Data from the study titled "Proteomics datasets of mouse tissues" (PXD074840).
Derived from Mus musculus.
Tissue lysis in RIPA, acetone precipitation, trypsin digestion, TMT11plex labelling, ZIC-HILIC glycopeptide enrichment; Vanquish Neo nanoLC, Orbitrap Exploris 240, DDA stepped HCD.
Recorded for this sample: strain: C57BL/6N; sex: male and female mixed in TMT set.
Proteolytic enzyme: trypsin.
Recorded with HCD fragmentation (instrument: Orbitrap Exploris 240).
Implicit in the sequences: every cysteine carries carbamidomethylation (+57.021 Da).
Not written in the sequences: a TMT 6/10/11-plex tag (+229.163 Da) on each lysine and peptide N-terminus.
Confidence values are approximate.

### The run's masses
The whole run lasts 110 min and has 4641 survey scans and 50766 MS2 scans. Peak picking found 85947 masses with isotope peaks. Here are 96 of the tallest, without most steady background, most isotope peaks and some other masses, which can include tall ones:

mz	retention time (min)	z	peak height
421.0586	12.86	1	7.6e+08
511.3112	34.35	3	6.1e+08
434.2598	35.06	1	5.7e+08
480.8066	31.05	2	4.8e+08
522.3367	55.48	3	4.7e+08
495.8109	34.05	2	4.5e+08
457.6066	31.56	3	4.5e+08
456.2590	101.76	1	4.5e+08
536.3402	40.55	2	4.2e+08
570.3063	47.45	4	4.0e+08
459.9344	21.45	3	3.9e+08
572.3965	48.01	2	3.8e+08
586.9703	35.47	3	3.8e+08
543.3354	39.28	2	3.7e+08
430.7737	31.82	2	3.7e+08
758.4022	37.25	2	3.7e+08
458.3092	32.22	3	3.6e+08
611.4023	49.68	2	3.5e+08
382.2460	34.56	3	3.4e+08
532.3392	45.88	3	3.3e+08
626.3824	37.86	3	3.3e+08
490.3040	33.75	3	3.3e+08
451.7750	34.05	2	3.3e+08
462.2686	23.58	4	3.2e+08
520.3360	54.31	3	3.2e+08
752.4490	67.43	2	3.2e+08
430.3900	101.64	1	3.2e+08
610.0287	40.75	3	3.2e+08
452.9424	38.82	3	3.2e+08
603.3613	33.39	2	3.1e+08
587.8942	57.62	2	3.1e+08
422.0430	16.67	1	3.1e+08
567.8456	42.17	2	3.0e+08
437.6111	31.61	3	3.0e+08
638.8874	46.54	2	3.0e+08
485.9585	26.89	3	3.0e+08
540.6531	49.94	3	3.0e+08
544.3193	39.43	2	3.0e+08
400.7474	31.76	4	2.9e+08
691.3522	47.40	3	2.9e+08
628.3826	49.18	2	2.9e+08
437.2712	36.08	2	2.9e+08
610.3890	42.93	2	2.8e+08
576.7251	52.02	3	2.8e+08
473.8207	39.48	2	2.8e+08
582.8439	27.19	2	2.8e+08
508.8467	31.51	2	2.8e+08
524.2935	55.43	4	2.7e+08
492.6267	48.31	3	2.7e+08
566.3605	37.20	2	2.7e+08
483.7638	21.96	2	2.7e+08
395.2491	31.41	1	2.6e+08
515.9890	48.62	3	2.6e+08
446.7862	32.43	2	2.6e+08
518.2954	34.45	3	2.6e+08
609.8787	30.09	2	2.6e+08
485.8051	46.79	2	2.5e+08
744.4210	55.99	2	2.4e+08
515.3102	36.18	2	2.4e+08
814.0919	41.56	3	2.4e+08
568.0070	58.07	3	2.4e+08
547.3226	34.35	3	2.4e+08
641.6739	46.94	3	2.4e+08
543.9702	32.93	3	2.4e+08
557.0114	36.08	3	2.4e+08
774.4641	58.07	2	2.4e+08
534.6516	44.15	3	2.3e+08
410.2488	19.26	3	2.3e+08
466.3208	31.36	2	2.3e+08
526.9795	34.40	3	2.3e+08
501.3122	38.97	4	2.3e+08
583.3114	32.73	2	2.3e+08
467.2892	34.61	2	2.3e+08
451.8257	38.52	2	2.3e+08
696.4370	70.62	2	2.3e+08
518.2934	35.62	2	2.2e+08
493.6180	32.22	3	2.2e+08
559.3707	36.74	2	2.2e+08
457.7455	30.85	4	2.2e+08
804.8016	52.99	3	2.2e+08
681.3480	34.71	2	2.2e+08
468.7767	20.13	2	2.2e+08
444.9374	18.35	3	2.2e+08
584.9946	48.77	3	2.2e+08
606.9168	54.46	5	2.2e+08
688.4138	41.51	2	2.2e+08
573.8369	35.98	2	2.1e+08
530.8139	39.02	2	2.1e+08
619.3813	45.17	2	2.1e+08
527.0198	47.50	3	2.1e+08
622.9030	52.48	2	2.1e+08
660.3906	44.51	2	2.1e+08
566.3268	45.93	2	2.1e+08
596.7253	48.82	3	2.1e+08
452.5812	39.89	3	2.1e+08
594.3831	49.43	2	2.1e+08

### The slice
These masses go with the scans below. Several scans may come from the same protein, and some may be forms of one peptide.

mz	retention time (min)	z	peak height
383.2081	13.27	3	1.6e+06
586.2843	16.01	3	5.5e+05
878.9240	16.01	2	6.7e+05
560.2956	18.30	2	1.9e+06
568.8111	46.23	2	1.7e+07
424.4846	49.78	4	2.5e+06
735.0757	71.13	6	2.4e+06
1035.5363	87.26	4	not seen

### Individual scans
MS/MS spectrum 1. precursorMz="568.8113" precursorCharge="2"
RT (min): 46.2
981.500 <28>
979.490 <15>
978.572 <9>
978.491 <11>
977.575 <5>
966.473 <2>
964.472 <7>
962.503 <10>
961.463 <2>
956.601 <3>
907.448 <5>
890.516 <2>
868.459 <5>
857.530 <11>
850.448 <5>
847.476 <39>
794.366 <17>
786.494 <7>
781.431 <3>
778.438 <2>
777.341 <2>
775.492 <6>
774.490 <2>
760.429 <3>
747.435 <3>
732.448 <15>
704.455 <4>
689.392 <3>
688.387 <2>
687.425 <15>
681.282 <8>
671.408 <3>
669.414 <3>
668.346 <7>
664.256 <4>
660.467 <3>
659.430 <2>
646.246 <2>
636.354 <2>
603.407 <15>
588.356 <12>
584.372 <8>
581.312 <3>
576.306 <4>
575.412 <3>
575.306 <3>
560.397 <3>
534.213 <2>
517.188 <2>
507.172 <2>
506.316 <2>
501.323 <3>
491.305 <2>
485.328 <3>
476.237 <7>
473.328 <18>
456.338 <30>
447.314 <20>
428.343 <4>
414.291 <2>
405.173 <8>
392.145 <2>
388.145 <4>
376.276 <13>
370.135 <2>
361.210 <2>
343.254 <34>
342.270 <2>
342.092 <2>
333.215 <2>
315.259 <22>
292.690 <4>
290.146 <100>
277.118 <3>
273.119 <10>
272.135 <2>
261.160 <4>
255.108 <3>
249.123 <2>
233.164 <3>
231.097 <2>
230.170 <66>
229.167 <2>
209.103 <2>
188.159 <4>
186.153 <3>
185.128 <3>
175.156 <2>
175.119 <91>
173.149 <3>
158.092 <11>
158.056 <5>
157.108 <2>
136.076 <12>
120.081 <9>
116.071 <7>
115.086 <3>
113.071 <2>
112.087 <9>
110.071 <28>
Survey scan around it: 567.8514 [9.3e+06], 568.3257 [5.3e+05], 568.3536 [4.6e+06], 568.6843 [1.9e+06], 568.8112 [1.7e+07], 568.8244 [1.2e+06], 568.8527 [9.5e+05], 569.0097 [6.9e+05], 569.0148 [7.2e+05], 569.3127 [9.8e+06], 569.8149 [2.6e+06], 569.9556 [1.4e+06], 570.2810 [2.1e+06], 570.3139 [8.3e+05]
What it could be:
* IIFEDDR (0.99)
From: Adenosine 5'-monophosphoramidase HINT1 (Hint1, P70349)
Fragment annotation: y1 (175.119) | y2 (290.146) | y3 (405.173) | y4 (534.213) | y5 (681.282) | y6 (794.366) | b1 (343.254) | b2 (456.338) | b3 (603.407) | b4 (732.448) | b5 (847.476) | b6 (962.503) | y1-H2O (157.108) | y1-NH3 (158.092) | y2-H2O (272.135) | y2-NH3 (273.119) | y3-NH3 (388.145) | y4-NH3 (517.188) | y5-NH3 (664.256) | y6-NH3 (777.341) | a1 (315.259) | a2 (428.343) | a3 (575.412) | a4 (704.455) | internal-IF-CO (233.164) | internal-FE-CO (249.123) | internal-IF (261.160) | internal-FE (277.118) | internal-FED (392.145) | internal-FEDD (507.172) | imm R-NH3 (112.087) | imm F (120.081) | tag ion (230.170)

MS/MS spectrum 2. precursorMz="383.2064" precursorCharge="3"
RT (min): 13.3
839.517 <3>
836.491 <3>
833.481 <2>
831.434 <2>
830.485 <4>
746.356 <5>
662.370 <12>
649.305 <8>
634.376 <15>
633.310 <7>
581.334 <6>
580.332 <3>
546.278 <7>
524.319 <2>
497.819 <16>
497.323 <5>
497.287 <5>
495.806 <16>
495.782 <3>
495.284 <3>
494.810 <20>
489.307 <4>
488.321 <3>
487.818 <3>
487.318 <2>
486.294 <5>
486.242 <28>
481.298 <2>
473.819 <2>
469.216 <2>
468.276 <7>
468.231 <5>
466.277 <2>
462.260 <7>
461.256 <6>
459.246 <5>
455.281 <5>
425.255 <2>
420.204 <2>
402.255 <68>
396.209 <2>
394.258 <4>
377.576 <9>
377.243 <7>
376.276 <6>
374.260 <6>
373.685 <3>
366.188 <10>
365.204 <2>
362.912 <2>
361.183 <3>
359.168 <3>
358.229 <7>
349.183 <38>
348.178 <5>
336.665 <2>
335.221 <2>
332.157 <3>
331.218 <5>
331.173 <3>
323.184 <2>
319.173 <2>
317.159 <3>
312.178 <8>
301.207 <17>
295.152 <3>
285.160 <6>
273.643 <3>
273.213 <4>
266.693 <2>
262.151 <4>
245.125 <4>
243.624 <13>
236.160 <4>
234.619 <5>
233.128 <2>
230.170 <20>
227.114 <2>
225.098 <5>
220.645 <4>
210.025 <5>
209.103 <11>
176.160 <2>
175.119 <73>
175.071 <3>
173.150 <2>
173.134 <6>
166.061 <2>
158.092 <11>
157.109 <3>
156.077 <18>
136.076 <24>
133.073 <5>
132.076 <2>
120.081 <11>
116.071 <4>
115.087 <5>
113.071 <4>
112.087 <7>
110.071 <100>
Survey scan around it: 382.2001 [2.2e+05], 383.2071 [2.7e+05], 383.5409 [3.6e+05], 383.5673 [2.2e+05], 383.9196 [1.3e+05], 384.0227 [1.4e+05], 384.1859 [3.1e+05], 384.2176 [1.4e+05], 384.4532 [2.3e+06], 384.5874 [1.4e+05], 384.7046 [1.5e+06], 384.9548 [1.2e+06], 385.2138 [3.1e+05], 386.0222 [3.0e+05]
What it could be:
* ATPYHSSR (0.99)
From: NADH dehydrogenase (ubiquinone) complex I, assembly factor 6 (Ndufaf6, A2AIL4)
Fragment annotation: y1 (175.119) | y2 (262.151) | y3 (349.183) | y4 (486.242) | y4(2+) (243.624) | y5 (649.305) | y6 (746.356) | y6(2+) (373.685) | b1 (301.207) | b2 (402.255) | b4 (662.370) | y1-H2O (157.109) | y1-NH3 (158.092) | y2-NH3 (245.125) | y3-H2O (331.173) | y3-NH3 (332.157) | y4-H2O (468.231) | y4-NH3 (469.216) | y4-H2O(2+) (234.619) | b3-H2O (481.298) | a1 (273.213) | a2 (374.260) | a4 (634.376) | internal-SS (175.071) | internal-HS (225.098) | imm H (110.071) | imm R-NH3 (112.087) | imm Y (136.076) | tag ion (230.170)

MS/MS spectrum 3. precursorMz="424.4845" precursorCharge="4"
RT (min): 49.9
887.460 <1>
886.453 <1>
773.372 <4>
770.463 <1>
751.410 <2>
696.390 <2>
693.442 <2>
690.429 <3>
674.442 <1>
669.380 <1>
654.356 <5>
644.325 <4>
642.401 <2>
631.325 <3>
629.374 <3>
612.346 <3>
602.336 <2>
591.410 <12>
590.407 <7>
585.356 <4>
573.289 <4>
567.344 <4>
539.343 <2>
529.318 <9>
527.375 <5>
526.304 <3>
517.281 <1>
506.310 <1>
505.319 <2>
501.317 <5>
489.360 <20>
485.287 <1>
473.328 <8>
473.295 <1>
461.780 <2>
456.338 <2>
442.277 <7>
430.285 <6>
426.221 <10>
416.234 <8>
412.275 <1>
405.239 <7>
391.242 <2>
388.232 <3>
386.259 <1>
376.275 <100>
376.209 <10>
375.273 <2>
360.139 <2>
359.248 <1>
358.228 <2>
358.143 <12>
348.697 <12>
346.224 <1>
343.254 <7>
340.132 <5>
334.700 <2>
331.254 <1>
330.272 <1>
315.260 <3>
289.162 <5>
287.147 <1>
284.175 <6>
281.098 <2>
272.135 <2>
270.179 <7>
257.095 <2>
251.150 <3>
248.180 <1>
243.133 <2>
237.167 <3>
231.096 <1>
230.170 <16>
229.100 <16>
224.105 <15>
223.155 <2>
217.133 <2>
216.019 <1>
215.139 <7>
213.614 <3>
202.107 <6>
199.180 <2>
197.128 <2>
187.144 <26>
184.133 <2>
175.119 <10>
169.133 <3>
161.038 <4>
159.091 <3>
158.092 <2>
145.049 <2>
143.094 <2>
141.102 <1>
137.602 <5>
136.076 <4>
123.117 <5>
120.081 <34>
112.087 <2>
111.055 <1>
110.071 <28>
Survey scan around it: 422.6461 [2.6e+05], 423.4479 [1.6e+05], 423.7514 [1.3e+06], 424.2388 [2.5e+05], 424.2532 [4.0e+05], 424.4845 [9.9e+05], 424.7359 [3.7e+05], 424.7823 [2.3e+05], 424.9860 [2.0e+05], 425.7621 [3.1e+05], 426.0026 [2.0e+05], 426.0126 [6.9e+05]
What it could be:
* LSHELLEAFHNR (0.99)
From: Small ribosomal subunit protein uS7m (Mrps7, Q80X85)
Fragment annotation: y1 (175.119) | y2 (289.162) | y3 (426.221) | y3(2+) (213.614) | y4 (573.289) | y4(2+) (287.147) | y5 (644.325) | y6 (773.372) | y7 (886.453) | b1 (343.254) | b2 (430.285) | b3 (567.344) | b3(2+) (284.175) | b4 (696.390) | b4(2+) (348.697) | b5(2+) (405.239) | b6(2+) (461.780) | b7(2+) (526.304) | y1-NH3 (158.092) | y2-NH3 (272.135) | b2-H2O (412.275) | a1 (315.260) | imm H (110.071) | imm R-NH3 (112.087) | imm F (120.081) | tag ion (230.170)

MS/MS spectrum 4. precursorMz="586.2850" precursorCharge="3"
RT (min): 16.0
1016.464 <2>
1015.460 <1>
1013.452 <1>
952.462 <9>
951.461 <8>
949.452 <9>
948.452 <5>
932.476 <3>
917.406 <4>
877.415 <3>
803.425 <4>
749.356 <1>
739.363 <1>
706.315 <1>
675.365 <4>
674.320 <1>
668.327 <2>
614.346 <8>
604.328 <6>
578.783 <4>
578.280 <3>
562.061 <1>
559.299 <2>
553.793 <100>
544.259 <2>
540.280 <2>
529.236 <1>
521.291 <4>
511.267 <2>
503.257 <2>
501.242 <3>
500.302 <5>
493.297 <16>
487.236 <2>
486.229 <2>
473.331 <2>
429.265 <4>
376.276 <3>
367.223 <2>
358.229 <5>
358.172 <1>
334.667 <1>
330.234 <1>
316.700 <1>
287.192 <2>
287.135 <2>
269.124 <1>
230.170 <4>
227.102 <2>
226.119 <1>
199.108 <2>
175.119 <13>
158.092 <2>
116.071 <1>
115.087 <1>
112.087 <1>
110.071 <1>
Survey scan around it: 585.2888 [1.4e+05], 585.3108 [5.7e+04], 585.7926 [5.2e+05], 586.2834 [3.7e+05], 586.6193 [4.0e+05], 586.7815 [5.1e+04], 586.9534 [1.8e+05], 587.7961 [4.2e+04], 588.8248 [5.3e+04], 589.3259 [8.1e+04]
What it could be:
* GAAANPENEDQQQR (0.99)
From: Talin-2 (Tln2, Q71LX4)
Fragment annotation: y1 (175.119) | y4 (559.299) | y5 (674.320) | y7 (917.406) | b1 (287.192) | b2 (358.229) | b3 (429.265) | b4 (500.302) | b5 (614.346) | y1-NH3 (158.092) | a2 (330.234) | imm R-NH3 (112.087) | tag ion (230.170)

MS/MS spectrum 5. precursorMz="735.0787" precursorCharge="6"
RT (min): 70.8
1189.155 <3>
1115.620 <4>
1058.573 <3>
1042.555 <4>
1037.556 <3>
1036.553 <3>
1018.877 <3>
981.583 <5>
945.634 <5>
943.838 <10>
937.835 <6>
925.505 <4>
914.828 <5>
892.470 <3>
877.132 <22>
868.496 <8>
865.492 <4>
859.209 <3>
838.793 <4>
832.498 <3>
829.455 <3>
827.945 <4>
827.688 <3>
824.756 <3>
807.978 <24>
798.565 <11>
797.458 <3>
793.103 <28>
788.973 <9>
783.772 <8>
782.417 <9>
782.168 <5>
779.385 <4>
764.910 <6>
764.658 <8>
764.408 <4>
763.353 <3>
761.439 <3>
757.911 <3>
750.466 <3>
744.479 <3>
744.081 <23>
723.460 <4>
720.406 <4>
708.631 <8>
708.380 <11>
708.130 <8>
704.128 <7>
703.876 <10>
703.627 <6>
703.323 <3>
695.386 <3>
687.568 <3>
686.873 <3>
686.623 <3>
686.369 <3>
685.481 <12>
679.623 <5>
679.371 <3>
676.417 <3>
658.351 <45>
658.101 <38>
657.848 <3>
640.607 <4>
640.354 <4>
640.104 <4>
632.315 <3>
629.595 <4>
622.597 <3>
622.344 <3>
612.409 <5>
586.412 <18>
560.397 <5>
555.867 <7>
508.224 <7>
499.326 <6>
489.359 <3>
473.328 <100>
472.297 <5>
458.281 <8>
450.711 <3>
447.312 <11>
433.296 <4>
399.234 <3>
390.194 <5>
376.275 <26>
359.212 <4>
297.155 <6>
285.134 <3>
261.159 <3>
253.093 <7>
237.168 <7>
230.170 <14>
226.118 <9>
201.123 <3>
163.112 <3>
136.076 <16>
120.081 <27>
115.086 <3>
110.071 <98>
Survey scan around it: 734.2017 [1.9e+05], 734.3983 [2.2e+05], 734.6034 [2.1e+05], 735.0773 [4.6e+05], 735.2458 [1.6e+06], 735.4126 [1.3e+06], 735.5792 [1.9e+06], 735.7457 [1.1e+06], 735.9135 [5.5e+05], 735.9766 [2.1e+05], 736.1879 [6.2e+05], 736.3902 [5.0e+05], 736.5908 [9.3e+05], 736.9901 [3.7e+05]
What it could be:
* EIPAKIIFEDDRCLAFHDISPQAPTHFLVIPK (0.99)
From: Adenosine 5'-monophosphoramidase HINT1 (Hint1, P70349)
Fragment annotation: y1 (376.275) | y2 (473.328) | y2(2+) (237.168) | y3 (586.412) | y4 (685.481) | y5 (798.565) | y6 (945.634) | y10(2+) (676.417) | y12(2+) (788.973) | y13(2+) (832.498) | y29(6+) (640.354) | b1 (359.212) | b2 (472.297) | b5(2+) (499.326) | b6(2+) (555.867) | b7(2+) (612.409) | b9(2+) (750.466) | b10(2+) (807.978) | b11(2+) (865.492) | b14(3+) (720.406) | b15(2+) (1115.620) | b15(3+) (744.081) | b16(2+) (1189.155) | b16(3+) (793.103) | b17(3+) (838.793) | b18(3+) (877.132) | b19(3+) (914.828) | b20(3+) (943.838) | b22(3+) (1018.877) | b23(3+) (1042.555) | internal-IS (201.123) | internal-PQ (226.118) | internal-HD (253.093) | internal-IF (261.159) | internal-FH (285.134) | internal-PQA (297.155) | internal-PQAPTH (632.315) | internal-PTHFLV (695.386) | imm H (110.071) | imm F (120.081) | tag ion (230.170)

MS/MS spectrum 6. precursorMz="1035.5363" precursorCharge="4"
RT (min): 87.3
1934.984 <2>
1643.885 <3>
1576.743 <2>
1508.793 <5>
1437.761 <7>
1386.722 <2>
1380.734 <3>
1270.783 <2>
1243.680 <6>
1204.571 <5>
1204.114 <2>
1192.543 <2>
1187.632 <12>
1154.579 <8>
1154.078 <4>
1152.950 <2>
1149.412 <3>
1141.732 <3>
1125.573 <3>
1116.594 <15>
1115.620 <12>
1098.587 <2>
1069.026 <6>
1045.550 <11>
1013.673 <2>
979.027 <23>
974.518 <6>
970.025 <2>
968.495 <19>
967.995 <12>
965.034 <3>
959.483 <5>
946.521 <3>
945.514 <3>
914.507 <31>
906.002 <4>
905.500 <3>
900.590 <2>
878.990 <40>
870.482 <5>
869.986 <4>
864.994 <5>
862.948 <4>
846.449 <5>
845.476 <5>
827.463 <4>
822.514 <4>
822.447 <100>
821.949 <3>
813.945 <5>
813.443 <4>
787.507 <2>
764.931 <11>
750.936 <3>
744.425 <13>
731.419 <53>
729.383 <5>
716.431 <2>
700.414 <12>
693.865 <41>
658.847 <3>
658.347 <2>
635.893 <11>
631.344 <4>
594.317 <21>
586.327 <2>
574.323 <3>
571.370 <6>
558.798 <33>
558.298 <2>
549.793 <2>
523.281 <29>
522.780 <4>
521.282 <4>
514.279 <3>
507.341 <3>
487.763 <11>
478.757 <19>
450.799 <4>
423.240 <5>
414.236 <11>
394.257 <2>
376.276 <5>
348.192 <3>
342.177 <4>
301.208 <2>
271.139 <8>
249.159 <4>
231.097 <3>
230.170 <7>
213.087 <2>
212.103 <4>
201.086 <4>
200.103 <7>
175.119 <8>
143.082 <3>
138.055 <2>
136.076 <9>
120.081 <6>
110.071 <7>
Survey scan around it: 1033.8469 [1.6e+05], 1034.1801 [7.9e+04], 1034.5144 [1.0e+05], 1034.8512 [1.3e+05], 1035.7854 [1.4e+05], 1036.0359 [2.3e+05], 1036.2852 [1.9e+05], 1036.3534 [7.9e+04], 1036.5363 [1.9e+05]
What it could be:
* ALCGLTEAAAQAAYLVGISDPNSQAGHQGLVDPIQFAR (0.99)
From: Talin-2 (Tln2, Q71LX4)
Fragment annotation: y1 (175.119) | y4 (521.282) | y6 (731.419) | y7 (846.449) | y8 (945.514) | y10 (1115.620) | y11 (1243.680) | y12 (1380.734) | y13 (1437.761) | y14 (1508.793) | y18 (1934.984) | y18(2+) (967.995) | y20(2+) (1069.026) | y21(2+) (1125.573) | y22(2+) (1154.078) | b1 (301.208) | b3 (574.323) | b4 (631.344) | b5 (744.425) | b6 (845.476) | b7 (974.518) | b8 (1045.550) | b9 (1116.594) | b10 (1187.632) | b12 (1386.722) | y18-NH3(2+) (959.483) | b6-H2O (827.463) | b9-H2O (1098.587) | a5 (716.431) | a7 (946.521) | internal-AAQ (271.139) | internal-AAAQ (342.177) | internal-AYL (348.192) | imm H (110.071) | imm F (120.081) | imm Y (136.076) | tag ion (230.170) | y18(2+) 13C (968.495) | y22(2+) 13C (1154.579)

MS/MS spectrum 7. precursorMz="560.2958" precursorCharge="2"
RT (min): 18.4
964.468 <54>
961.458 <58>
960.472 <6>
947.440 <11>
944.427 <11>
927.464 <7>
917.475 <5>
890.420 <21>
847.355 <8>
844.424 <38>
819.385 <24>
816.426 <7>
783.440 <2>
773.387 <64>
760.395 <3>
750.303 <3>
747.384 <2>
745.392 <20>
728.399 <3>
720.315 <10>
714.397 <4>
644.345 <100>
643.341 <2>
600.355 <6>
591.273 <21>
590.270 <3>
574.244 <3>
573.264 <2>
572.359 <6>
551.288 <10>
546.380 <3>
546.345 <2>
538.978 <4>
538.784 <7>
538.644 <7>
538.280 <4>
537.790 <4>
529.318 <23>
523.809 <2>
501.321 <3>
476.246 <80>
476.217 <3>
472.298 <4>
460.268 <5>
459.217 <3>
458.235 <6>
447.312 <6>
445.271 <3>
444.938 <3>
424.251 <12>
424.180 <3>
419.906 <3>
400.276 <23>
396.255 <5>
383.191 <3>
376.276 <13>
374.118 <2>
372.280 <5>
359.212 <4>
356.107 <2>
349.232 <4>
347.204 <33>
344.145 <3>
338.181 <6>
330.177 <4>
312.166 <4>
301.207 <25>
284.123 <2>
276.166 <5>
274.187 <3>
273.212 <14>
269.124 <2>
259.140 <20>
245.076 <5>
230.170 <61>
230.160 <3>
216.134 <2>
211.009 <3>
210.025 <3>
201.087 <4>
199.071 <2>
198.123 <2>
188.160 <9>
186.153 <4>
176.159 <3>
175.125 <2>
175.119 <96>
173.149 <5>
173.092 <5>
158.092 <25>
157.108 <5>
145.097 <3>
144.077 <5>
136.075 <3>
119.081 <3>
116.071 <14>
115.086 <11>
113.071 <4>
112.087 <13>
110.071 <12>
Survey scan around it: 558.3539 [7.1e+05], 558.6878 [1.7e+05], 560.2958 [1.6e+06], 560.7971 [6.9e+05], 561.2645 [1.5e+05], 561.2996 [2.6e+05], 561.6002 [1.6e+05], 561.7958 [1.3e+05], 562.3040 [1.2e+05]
What it could be:
* AVEDEATR (0.99)
From: Talin-2 (Tln2, Q71LX4)
Fragment annotation: y1 (175.119) | y2 (276.166) | y3 (347.204) | y4 (476.246) | y5 (591.273) | y6 (720.315) | y7 (819.385) | b1 (301.207) | b2 (400.276) | b3 (529.318) | b4 (644.345) | b5 (773.387) | b6 (844.424) | y1-H2O (157.108) | y1-NH3 (158.092) | y2-NH3 (259.140) | y3-NH3 (330.177) | y4-H2O (458.235) | y4-NH3 (459.217) | y5-H2O (573.264) | y5-NH3 (574.244) | b7-H2O (927.464) | a1 (273.212) | a2 (372.280) | a3 (501.321) | a5 (745.392) | a6 (816.426) | parent-H2O(2+) (551.288) | internal-AT-CO (145.097) | internal-AT (173.092) | internal-EA (201.087) | internal-ED (245.076) | internal-VED (344.145) | internal-EDE-H2O (356.107) | internal-EDE (374.118) | imm R-NH3 (112.087) | tag ion (230.170)

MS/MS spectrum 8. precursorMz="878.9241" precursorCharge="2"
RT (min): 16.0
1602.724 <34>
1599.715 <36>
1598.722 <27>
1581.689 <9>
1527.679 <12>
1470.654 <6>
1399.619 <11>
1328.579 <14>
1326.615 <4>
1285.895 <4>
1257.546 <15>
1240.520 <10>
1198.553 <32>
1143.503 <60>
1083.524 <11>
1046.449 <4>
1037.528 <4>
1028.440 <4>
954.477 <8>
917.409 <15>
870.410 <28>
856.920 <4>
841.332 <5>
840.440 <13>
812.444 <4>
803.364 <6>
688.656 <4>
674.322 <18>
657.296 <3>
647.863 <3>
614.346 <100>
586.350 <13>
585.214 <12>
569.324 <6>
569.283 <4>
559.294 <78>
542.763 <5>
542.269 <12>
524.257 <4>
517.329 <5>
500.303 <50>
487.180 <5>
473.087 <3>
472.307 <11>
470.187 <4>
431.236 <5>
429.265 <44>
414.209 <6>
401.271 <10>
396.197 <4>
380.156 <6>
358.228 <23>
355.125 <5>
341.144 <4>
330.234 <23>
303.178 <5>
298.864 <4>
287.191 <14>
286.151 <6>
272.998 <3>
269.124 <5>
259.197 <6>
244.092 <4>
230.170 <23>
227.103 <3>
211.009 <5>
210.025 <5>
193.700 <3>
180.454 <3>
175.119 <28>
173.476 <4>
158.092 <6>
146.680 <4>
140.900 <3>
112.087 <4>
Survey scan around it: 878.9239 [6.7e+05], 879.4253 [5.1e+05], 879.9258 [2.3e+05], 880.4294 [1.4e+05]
The same neutral mass as scan 4, at another charge and at about the same time. The peaks in common include that scan's b2, b3, b4, b5, y1, y4, y5 and y7.
What it could be:
* GAAANPENEDQQQR (0.99)
From: Talin-2 (Tln2, Q71LX4)
Fragment annotation: y1 (175.119) | y2 (303.178) | y3 (431.236) | y4 (559.294) | y5 (674.322) | y6 (803.364) | y7 (917.409) | y8 (1046.449) | y9 (1143.503) | y10 (1257.546) | y11 (1328.579) | y12 (1399.619) | y13 (1470.654) | b1 (287.191) | b2 (358.228) | b3 (429.265) | b4 (500.303) | b5 (614.346) | b7 (840.440) | b8 (954.477) | b9 (1083.524) | b10 (1198.553) | b11 (1326.615) | y1-NH3 (158.092) | y2-NH3 (286.151) | y3-NH3 (414.209) | y4-NH3 (542.269) | y5-NH3 (657.296) | y8-H2O (1028.440) | y10-NH3 (1240.520) | a1 (259.197) | a2 (330.234) | a3 (401.271) | a4 (472.307) | a5 (586.350) | a7 (812.444) | parent-NH3(2+) (870.410) | internal-PE (227.103) | internal-EN (244.092) | internal-NPE (341.144) | internal-PENE (470.187) | internal-NEDQ (487.180) | internal-PENED (585.214) | imm R-NH3 (112.087) | tag ion (230.170)

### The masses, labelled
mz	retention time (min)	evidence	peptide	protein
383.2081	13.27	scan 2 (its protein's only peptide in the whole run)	ATPYHSSR	Ndufaf6 (rests on one peptide)
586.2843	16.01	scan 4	GAAANPENEDQQQR	Tln2
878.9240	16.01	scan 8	GAAANPENEDQQQR	Tln2
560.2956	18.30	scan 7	AVEDEATR	Tln2
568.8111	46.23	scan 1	IIFEDDR	Hint1
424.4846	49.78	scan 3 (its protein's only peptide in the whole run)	LSHELLEAFHNR	Mrps7 (rests on one peptide)
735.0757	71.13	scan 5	EIPAKIIFEDDRCLAFHDISPQAPTHFLVIPK	Hint1
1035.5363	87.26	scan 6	ALCGLTEAAAQAAYLVGISDPNSQAGHQGLVDPIQFAR	Tln2

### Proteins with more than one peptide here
- Scans 1 and 5: 2 peptides of Adenosine 5'-monophosphoramidase HINT1 (Hint1, P70349). These scans cover residues 26-57 of its 126 residues.
- Scans 4, 6, 7 and 8: 3 peptides of Talin-2 (Tln2, Q71LX4). These scans cover residues 880-893, 1435-1472 and 2046-2053 of its 2375 residues.